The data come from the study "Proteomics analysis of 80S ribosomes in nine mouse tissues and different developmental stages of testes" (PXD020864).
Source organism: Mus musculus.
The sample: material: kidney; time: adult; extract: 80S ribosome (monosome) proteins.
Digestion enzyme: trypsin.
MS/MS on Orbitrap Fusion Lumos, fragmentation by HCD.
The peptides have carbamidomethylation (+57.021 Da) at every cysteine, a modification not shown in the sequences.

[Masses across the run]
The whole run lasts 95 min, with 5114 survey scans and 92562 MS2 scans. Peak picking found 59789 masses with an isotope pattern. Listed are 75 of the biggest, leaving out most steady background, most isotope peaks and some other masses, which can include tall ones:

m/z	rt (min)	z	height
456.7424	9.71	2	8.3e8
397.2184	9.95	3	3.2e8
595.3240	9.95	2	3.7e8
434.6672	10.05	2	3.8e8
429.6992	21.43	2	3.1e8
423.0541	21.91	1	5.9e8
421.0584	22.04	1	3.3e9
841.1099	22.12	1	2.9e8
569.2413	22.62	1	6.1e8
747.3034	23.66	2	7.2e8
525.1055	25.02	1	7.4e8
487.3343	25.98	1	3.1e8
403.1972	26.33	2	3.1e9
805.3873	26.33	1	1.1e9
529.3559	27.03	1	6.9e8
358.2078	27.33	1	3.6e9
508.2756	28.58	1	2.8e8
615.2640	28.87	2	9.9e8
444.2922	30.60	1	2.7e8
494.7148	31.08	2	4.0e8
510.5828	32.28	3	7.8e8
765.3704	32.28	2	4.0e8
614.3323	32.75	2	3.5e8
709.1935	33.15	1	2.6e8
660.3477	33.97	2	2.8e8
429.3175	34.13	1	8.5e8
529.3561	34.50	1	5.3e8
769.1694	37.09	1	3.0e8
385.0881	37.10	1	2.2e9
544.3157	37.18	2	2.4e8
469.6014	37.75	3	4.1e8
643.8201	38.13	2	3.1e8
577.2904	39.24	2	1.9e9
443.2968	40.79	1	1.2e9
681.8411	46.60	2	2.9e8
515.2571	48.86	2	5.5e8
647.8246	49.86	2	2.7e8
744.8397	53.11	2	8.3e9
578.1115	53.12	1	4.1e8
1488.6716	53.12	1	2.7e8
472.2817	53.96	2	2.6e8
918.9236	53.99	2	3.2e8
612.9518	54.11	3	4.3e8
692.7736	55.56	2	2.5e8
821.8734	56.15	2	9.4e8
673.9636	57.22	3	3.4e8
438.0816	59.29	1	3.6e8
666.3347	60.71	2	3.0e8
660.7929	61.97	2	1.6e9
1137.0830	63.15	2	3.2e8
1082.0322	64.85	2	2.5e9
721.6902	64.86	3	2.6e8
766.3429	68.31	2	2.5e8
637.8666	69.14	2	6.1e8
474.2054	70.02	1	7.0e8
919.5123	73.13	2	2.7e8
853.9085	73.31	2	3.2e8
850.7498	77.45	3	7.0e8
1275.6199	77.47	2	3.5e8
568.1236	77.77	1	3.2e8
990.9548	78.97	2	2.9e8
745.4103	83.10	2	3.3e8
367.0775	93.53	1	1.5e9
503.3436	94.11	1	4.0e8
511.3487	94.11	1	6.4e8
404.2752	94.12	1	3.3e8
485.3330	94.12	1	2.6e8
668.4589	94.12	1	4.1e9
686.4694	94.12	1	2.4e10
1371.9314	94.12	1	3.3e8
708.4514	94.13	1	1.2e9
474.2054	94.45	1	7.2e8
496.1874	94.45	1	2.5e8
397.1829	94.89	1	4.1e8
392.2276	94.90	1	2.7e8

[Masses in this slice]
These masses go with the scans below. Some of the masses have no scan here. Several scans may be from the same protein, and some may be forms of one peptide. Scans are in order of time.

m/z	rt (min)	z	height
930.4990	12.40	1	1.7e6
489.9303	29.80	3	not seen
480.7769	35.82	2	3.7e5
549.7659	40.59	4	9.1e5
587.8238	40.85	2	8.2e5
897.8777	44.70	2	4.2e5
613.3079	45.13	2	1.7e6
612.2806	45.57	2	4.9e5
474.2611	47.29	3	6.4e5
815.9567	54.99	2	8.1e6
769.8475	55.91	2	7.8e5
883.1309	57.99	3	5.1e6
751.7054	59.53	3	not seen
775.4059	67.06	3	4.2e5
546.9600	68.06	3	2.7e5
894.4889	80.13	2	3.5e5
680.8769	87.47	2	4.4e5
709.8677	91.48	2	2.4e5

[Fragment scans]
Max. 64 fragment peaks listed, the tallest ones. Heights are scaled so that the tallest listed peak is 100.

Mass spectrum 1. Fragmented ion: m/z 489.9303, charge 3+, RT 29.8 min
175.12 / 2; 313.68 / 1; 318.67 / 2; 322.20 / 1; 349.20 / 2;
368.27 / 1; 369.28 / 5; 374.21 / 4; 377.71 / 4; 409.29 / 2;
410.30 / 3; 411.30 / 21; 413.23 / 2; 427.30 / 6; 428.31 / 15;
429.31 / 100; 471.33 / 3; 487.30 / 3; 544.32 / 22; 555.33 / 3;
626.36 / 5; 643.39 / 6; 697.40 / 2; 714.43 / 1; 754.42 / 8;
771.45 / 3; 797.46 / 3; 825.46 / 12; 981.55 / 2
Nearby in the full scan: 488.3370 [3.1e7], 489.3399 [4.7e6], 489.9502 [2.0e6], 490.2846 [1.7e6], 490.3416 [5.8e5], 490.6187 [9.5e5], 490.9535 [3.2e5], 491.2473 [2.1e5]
Candidates: no reliable match

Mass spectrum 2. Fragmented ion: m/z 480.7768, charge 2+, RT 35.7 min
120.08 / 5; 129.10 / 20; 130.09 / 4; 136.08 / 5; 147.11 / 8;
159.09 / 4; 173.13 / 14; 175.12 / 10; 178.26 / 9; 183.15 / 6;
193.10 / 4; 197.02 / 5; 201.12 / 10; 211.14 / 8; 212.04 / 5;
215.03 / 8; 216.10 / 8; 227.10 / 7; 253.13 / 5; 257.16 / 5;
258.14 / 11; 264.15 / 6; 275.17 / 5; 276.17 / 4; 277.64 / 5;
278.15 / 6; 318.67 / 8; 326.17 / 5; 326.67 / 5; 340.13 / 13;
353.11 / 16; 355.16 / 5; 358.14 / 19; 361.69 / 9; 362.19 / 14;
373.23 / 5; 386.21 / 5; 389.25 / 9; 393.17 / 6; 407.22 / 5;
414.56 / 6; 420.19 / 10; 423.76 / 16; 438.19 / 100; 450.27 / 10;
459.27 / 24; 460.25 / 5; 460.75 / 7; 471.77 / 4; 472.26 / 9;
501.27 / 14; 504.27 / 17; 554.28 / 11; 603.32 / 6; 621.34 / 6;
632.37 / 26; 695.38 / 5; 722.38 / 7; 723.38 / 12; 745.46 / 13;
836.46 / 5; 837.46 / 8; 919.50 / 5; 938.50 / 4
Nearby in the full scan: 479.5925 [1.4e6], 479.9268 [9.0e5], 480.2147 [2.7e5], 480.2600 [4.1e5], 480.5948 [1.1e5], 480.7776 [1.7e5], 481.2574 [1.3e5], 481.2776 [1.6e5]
Candidates:
- NTLKPPYK	good, 85%
Protein: Spermatogenesis-associated protein 31F1B (Spata31f1b, C0HKD1)
Peak identities: 147.11 is y1; 504.27 is y4; 632.37 is y5; 745.46 is y6; 373.23 is y6^2; 423.76 is y7^2; 216.10 is b2; 129.10 is y1-H2O; 130.09 is y1-NH3; 471.77 is precursor-H2O^2; 472.26 is precursor-NH3^2; 136.08 is Imm-Y

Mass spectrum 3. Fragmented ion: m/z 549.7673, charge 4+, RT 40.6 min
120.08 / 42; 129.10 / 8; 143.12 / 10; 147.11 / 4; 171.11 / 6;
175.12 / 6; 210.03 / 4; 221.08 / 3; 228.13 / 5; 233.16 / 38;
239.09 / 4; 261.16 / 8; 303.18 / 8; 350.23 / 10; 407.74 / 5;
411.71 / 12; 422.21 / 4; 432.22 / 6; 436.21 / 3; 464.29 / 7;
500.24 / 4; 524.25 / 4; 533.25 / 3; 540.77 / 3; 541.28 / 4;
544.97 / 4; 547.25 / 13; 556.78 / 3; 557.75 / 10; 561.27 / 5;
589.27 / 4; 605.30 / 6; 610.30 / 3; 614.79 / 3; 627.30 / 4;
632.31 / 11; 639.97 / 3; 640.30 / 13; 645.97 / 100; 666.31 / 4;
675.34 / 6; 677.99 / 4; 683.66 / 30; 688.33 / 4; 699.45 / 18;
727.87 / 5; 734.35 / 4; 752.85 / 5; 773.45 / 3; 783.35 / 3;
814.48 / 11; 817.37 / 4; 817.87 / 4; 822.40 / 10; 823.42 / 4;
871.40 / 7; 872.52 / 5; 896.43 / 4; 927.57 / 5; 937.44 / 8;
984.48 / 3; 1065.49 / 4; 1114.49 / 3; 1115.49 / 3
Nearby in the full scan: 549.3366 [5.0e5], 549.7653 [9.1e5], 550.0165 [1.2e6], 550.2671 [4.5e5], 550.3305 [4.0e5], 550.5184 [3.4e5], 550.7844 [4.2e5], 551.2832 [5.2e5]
Candidates:
- FLGLYRDEHQDFKDEQR	firm, 99%
Protein: Small ribosomal subunit protein mS33 (Mrps33, Q9D2R8)
Peak identities: 175.12 is y1; 303.18 is y2; 432.22 is y3; 547.25 is y4; 675.34 is y5; 822.40 is y6; 411.71 is y6^2; 937.44 is y7; 1065.49 is y8; 533.25 is y8^2; 666.31 is y10^2; 589.27 is y13^3; 645.97 is y15^3; 683.66 is y16^3; 261.16 is b2; 524.25 is y8-H2O^2; 752.85 is b12-NH3^2; 233.16 is a2; 143.12 is internal LG-CO; 171.11 is internal LG; 120.08 is Imm-F

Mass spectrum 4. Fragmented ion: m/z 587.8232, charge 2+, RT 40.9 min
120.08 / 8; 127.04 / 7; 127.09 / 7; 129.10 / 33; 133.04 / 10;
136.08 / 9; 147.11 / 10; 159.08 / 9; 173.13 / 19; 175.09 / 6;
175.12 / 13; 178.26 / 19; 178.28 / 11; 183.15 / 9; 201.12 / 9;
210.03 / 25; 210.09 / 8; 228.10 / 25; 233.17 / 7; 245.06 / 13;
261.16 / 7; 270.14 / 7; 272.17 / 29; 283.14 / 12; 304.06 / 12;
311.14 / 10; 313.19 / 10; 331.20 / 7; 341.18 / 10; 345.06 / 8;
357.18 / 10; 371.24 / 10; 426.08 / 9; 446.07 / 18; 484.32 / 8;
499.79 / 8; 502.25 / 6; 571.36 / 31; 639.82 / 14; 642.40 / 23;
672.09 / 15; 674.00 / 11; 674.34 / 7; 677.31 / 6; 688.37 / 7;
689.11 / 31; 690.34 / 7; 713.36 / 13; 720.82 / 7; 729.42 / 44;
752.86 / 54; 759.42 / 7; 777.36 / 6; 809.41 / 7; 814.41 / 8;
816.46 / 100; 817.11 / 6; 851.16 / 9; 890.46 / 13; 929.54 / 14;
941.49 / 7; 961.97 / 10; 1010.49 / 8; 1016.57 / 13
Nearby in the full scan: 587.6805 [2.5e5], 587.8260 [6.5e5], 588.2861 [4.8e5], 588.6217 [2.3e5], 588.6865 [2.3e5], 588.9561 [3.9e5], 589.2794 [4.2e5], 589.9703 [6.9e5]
Candidates:
- ASSLSSASLVPR	firm, 99%
Protein: [Pyruvate dehydrogenase (acetyl-transferring)] kinase isozyme 4, mitochondrial (Pdk4, O70571)
Peak identities: 175.12 is y1; 272.17 is y2; 371.24 is y3; 484.32 is y4; 571.36 is y5; 642.40 is y6; 729.42 is y7; 816.46 is y8; 929.54 is y9; 1016.57 is y10; 159.08 is b2; 313.19 is y6-NH3^2; 499.79 is y10-H2O^2; 228.10 is b3-H2O; 341.18 is b4-H2O

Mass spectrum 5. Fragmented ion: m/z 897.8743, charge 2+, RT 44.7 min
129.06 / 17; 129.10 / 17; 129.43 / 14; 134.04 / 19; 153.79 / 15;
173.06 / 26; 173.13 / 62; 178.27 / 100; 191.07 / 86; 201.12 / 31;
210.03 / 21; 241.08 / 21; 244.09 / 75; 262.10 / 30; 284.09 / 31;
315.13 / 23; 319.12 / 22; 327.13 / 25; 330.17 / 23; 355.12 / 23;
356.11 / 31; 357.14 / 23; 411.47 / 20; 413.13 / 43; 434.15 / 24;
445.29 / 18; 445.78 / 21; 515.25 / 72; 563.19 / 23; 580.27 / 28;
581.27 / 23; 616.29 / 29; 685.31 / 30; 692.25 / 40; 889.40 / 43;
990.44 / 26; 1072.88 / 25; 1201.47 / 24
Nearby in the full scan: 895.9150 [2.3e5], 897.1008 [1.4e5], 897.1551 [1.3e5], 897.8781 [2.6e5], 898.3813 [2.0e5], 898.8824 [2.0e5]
Candidates:
- TVENATSGETLEEN[Deamidated]GAGD	firm, 98%
Protein: Proliferation-associated protein 2G4 (Pa2g4, P50580)
Peak identities: 134.04 is y1; 191.07 is y2; 262.10 is y3; 319.12 is y4; 434.15 is y5; 563.19 is y6; 692.25 is y7; 201.12 is b2; 330.17 is b3; 515.25 is b5; 616.29 is b6; 889.40 is b9; 990.44 is b10; 173.06 is y2-H2O; 244.09 is y3-H2O; 685.31 is b7-H2O; 173.13 is a2; 129.06 is internal GA; 315.13 is internal ENA

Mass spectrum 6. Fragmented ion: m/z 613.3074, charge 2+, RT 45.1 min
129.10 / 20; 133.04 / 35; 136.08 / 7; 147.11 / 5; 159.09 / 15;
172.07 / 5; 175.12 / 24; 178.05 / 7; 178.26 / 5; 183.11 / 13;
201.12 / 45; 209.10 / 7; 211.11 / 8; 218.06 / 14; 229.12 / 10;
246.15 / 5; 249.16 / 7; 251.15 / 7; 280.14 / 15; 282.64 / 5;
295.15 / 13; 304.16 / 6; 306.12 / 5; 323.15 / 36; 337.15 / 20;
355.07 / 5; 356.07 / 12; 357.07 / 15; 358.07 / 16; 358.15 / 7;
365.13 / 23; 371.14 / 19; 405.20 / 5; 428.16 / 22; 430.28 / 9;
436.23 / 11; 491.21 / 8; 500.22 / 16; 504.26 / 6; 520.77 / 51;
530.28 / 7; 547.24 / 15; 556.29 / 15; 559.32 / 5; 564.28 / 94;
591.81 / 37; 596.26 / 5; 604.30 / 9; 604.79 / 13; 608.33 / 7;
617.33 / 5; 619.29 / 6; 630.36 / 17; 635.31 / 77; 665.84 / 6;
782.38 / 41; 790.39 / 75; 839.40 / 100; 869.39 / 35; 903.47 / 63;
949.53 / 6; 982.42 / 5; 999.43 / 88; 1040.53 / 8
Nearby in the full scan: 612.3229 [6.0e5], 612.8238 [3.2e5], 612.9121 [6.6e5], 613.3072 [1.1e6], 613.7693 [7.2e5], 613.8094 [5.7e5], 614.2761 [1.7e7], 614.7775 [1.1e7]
Candidates:
- [Carbamyl]-AAHLCAEAALR	fair, 80%
Protein: Proliferation-associated protein 2G4 (Pa2g4, P50580), if the peptide is right
Peak identities: 175.12 is y1; 430.28 is y4; 559.32 is y5; 630.36 is y6; 790.39 is y7; 903.47 is y8; 1040.53 is y9; 520.77 is y9^2; 556.29 is y10^2; 323.15 is b3; 436.23 is b4; 596.26 is b5; 295.15 is a3; 604.30 is precursor-H2O^2; 604.79 is precursor-NH3^2; 133.04 is Imm-C(cam)

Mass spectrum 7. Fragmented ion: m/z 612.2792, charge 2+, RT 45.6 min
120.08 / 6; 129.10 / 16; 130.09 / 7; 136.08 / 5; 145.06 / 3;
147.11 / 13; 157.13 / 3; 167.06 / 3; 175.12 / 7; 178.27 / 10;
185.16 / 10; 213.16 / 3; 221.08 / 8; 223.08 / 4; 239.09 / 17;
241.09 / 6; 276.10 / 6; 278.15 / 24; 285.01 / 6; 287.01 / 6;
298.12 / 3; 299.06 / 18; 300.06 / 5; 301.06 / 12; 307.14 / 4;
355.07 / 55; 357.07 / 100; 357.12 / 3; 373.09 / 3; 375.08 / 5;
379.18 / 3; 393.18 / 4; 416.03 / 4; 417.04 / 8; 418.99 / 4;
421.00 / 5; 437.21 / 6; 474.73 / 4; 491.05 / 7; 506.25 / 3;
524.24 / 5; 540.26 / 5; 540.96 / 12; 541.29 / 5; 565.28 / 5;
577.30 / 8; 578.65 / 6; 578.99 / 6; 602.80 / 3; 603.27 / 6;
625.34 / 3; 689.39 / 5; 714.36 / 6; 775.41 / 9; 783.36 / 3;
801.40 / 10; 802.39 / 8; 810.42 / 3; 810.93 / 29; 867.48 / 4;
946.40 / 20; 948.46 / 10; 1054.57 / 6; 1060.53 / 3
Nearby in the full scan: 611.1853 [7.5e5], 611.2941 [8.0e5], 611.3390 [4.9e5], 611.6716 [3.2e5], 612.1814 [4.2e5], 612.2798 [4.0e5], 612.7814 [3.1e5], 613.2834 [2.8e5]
Candidates:
- SGMFSHALDMK	firm, 99%
Protein: Acetyl-coenzyme A transporter 1 (Slc33a1, Q99J27)
Peak identities: 147.11 is y1; 278.15 is y2; 393.18 is y3; 577.30 is y5; 714.36 is y6; 801.40 is y7; 948.46 is y8; 474.73 is y8^2; 540.26 is y9^2; 145.06 is b2; 276.10 is b3; 946.40 is b9; 129.10 is y1-H2O; 130.09 is y1-NH3; 603.27 is precursor-H2O^2; 437.21 is internal HALD; 120.08 is Imm-F

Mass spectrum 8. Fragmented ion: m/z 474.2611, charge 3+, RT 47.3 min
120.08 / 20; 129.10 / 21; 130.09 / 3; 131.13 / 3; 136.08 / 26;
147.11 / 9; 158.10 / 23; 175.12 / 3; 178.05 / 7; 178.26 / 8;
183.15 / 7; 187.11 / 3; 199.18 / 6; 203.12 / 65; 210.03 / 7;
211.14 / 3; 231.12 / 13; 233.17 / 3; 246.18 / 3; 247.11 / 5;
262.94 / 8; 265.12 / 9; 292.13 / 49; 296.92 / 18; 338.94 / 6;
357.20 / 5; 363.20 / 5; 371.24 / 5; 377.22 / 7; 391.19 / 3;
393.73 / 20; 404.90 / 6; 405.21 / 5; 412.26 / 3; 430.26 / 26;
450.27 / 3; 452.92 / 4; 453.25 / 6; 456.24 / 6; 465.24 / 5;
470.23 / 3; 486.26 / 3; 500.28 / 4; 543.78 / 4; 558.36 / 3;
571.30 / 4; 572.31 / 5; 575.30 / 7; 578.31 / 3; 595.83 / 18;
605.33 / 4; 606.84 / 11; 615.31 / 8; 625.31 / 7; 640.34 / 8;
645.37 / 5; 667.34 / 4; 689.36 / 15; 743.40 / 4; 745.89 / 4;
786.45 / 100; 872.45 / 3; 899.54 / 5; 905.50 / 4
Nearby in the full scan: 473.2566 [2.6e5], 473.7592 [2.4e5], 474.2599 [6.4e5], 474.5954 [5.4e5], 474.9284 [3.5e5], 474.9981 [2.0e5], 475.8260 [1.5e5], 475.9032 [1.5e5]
Candidates:
- MVSGFIPMKPSVK	firm, 99%
Protein: Pregnancy zone protein (Pzp, Q61838)
Peak identities: 147.11 is y1; 246.18 is y2; 430.26 is y4; 558.36 is y5; 786.45 is y7; 393.73 is y7^2; 899.54 is y8; 450.27 is y8^2; 595.83 is y11^2; 645.37 is y12^2; 231.12 is b2; 129.10 is y1-H2O; 130.09 is y1-NH3; 412.26 is y4-H2O; 203.12 is a2; 183.15 is internal IP-CO; 187.11 is internal VS; 211.14 is internal IP; 292.13 is internal SGF; 357.20 is internal PMK; 405.21 is internal SGFI; 120.08 is Imm-F

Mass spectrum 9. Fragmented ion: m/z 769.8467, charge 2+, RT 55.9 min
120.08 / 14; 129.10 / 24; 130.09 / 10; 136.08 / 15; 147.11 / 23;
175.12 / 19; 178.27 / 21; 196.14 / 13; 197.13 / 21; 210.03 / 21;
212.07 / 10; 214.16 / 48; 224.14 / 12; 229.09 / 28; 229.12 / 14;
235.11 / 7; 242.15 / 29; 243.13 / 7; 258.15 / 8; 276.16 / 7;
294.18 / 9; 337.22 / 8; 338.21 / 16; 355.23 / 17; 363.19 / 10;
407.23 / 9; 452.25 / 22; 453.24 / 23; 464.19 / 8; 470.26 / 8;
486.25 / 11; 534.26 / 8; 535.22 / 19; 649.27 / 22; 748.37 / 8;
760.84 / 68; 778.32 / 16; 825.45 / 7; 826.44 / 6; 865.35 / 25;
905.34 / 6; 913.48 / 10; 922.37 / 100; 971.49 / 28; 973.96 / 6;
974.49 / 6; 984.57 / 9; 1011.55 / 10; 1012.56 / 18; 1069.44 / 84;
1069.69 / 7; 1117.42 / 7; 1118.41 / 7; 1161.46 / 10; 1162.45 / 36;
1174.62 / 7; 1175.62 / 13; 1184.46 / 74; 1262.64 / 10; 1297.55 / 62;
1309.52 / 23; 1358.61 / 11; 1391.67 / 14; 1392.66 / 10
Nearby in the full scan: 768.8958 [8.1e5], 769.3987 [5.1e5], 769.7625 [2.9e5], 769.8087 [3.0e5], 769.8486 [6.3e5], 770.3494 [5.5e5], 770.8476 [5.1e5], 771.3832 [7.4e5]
Candidates:
- QLLDFGSENACER	firm, 99%
Protein: [Pyruvate dehydrogenase (acetyl-transferring)] kinase isozyme 4, mitochondrial (Pdk4, O70571)
Peak identities: 175.12 is y1; 464.19 is y3; 535.22 is y4; 649.27 is y5; 778.32 is y6; 865.35 is y7; 922.37 is y8; 1069.44 is y9; 1184.46 is y10; 1297.55 is y11; 242.15 is b2; 355.23 is b3; 470.26 is b4; 905.34 is y8-NH3; 224.14 is b2-H2O; 337.22 is b3-H2O; 338.21 is b3-NH3; 452.25 is b4-H2O; 453.24 is b4-NH3; 214.16 is a2; 760.84 is precursor-H2O^2; 229.12 is internal LD; 120.08 is Imm-F

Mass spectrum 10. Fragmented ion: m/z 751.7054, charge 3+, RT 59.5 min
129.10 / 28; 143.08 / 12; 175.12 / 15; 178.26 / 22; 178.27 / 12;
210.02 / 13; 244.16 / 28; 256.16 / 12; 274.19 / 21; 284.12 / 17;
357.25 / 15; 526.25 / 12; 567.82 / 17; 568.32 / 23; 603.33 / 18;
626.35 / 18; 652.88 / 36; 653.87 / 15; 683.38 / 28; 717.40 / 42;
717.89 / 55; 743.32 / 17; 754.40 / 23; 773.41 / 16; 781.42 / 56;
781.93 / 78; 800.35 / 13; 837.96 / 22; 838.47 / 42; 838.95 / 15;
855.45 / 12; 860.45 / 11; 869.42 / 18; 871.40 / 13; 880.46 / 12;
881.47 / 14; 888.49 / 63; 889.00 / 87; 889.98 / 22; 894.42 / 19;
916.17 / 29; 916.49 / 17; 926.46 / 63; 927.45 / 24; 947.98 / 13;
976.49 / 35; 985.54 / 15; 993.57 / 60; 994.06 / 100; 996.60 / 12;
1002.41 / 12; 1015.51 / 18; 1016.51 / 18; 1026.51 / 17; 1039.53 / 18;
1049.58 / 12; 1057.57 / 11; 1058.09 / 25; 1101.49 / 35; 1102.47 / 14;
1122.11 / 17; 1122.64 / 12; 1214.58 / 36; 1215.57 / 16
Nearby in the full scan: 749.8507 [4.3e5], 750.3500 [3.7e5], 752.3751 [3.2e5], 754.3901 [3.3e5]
Candidates:
- DSVGGEGDREVLLGDAGPGDLPK	firm, 99%
Protein: Acetyl-coenzyme A transporter 1 (Slc33a1, Q99J27)
Peak identities: 244.16 is y2; 357.25 is y3; 626.35 is y6; 683.38 is y7; 754.40 is y8; 869.42 is y9; 926.46 is y10; 1039.53 is y11; 947.98 is y19^2; 976.49 is y20^2; 1002.41 is b10; 1101.49 is b11; 1214.58 is b12; 129.10 is y1-H2O; 567.82 is y12-H2O^2; 284.12 is b3-H2O; 568.32 is y12-H2O^2 iso1

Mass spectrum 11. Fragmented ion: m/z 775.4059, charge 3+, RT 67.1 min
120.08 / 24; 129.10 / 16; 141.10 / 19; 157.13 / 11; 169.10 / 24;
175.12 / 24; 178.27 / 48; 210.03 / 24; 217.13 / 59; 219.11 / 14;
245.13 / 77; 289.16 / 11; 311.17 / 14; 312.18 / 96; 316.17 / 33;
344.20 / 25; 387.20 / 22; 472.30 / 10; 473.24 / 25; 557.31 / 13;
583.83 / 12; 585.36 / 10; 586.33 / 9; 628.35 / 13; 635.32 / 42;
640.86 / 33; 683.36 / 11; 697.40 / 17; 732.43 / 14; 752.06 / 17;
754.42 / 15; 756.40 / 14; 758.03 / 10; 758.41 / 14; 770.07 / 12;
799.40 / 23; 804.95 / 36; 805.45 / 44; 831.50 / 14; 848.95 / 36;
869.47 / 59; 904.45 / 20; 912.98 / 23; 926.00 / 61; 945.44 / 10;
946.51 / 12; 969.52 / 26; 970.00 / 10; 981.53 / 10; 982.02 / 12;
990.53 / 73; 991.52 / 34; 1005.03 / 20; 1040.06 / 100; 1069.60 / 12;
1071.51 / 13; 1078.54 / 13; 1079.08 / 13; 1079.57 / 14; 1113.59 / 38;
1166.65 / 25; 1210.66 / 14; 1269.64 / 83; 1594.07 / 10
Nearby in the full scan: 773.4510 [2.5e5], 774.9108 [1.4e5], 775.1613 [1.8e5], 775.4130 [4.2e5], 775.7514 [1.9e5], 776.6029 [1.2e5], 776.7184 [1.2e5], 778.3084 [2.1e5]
Candidates:
- APFALQVNTLPLNFDKAGDHR	firm, 99%
Protein: Pregnancy zone protein (Pzp, Q61838)
Peak identities: 175.12 is y1; 312.18 is y2; 683.36 is y6; 945.44 is y8; 473.24 is y8^2; 1269.64 is y11; 635.32 is y11^2; 799.40 is y14^2; 848.95 is y15^2; 912.98 is y16^2; 969.52 is y17^2; 1005.03 is y18^2; 169.10 is b2; 316.17 is b3; 387.20 is b4; 628.35 is b6; 904.45 is y16-NH3^2; 141.10 is a2; 557.31 is internal PFALQ; 120.08 is Imm-F

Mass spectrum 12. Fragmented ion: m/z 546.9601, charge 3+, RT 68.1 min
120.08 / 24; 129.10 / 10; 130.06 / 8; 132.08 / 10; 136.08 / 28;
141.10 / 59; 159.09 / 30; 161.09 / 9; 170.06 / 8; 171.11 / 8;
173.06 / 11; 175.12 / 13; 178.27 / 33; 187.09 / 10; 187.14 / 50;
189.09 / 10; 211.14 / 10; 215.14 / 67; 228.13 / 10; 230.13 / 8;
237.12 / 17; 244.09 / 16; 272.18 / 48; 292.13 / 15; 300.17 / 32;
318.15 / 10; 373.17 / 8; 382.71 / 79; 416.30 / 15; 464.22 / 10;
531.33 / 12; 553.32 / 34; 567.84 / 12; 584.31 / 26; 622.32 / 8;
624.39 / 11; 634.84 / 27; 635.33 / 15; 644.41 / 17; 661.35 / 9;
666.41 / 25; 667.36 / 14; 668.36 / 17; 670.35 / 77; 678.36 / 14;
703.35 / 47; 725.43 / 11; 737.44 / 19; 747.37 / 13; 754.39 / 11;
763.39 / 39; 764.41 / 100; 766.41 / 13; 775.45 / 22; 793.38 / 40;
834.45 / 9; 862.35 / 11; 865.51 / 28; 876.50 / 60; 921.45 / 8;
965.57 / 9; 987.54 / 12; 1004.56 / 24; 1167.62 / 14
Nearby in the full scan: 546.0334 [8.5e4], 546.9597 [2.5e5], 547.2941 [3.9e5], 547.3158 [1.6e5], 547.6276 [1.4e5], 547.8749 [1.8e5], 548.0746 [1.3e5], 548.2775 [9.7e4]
Candidates:
- IWATYQTMLDKIR	firm, 99%
Protein: Collagen alpha-1(XVIII) chain (Col18a1, P39061)
Peak identities: 175.12 is y1; 416.30 is y3; 531.33 is y4; 644.41 is y5; 775.45 is y6; 876.50 is y7; 1004.56 is y8; 1167.62 is y9; 584.31 is y9^2; 634.84 is y10^2; 670.35 is y11^2; 763.39 is y12^2; 300.17 is b2; 987.54 is y8-NH3; 661.35 is y11-H2O^2; 754.39 is y12-H2O^2; 272.18 is a2; 136.08 is Imm-Y; 159.09 is Imm-W
Probable co-eluting peptide: STTTIGLVQALGAHLR (3+, m/z 546.65): 189.09 is b2; 553.32 is y5; 666.41 is y6; 737.44 is y7; 865.51 is y8

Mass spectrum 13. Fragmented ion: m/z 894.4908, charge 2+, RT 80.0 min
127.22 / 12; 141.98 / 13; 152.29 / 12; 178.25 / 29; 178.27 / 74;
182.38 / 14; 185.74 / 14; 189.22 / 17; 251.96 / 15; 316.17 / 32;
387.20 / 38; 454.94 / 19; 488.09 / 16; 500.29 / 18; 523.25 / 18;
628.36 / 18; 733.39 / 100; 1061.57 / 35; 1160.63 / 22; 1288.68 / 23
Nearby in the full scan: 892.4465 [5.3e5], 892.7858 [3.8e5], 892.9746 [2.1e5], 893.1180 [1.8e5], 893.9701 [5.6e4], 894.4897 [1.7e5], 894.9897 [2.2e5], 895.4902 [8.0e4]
Against scan 11, the neutral mass is about 536.23 Da lighter. The peaks in common include that scan's b3, b4 and b6.
Candidates:
- APFALQVNTLPLNFDK	good, 90%
Protein: Pregnancy zone protein (Pzp, Q61838)
Peak identities: 523.25 is y4; 733.39 is y6; 1061.57 is y9; 1160.63 is y10; 1288.68 is y11; 316.17 is b3; 387.20 is b4; 500.29 is b5; 628.36 is b6

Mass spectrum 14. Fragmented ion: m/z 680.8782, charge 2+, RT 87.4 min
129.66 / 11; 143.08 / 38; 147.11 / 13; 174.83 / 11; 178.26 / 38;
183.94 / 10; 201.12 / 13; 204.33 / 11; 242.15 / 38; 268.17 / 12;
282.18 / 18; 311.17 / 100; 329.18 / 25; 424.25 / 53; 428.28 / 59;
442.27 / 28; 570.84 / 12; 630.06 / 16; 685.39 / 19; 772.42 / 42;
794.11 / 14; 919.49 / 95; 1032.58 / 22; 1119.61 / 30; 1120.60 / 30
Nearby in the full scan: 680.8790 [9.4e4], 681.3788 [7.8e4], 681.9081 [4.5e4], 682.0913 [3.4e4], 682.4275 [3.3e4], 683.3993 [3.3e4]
Candidates:
- [Carbamyl]-VVSLFSEQPLAK	good, 90%
Protein: Small ribosomal subunit protein mS33 (Mrps33, Q9D2R8)
Peak identities: 147.11 is y1; 428.28 is y4; 685.39 is y6; 772.42 is y7; 919.49 is y8; 1032.58 is y9; 1119.61 is y10; 143.08 is b1; 242.15 is b2; 329.18 is b3; 442.27 is b4; 201.12 is y2-NH3; 311.17 is b3-H2O; 424.25 is b4-H2O; 282.18 is internal PLA; 1120.60 is y10 iso1

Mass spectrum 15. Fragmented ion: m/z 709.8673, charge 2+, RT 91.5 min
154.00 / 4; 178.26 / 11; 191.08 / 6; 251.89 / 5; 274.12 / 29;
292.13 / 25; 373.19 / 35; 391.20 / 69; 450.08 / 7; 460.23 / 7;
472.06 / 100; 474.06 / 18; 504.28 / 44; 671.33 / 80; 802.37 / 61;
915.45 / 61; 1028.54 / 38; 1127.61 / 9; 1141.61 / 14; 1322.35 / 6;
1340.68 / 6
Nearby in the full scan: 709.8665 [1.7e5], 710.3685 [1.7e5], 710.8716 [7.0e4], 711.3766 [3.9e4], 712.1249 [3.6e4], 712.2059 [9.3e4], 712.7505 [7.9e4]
Candidates:
- [Carbamyl]-FTVLLMPNGPMR	good, 90%
Protein: Proliferation-associated protein 2G4 (Pa2g4, P50580)
Peak identities: 671.33 is y6; 802.37 is y7; 915.45 is y8; 1028.54 is y9; 1127.61 is y10; 191.08 is b1; 292.13 is b2; 391.20 is b3; 504.28 is b4; 274.12 is b2-H2O; 373.19 is b3-H2O

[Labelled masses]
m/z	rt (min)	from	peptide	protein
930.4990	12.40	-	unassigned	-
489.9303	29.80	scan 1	unassigned	-
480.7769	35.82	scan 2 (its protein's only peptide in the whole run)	NTLKPPYK	Spata31f1b (rests on one peptide)
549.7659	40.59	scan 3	FLGLYRDEHQDFKDEQR	Mrps33
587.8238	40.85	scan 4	ASSLSSASLVPR	Pdk4
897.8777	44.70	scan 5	TVENATSGETLEEN[Deamidated]GAGD	Pa2g4
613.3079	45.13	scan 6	[Carbamyl]-AAHLCAEAALR (uncertain)	Pa2g4, if the peptide is right
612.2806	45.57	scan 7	SGMFSHALDMK	Slc33a1
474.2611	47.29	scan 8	MVSGFIPMKPSVK	Pzp
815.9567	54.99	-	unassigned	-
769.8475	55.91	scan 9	QLLDFGSENACER	Pdk4
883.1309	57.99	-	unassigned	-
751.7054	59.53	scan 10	DSVGGEGDREVLLGDAGPGDLPK	Slc33a1
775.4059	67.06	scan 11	APFALQVNTLPLNFDKAGDHR	Pzp
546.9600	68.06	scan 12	IWATYQTMLDKIR	Col18a1
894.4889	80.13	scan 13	APFALQVNTLPLNFDK	Pzp
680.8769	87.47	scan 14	[Carbamyl]-VVSLFSEQPLAK	Mrps33
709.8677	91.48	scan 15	[Carbamyl]-FTVLLMPNGPMR	Pa2g4

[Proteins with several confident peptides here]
- Scans 3 and 14: 2 peptides of Small ribosomal subunit protein mS33 (Mrps33, Q9D2R8). These scans cover residues 33-44 and 67-83 of its 106 residues.
- Scans 4 and 9: 2 peptides of [Pyruvate dehydrogenase (acetyl-transferring)] kinase isozyme 4, mitochondrial (Pdk4, O70571). These scans cover residues 11-22 and 39-51 of its 412 residues.
- Scans 5 and 15: 2 peptides of Proliferation-associated protein 2G4 (Pa2g4, P50580). These scans cover residues 321-332 and 377-394 of its 394 residues. Scan 6 may belong here too.
- Scans 7 and 10: 2 peptides of Acetyl-coenzyme A transporter 1 (Slc33a1, Q99J27). These scans cover residues 16-26 and 41-63 of its 550 residues.
- Scans 8, 11 and 13: 3 peptides of Pregnancy zone protein (Pzp, Q61838). These scans cover residues 1358-1378 and 1404-1416 of its 1495 residues.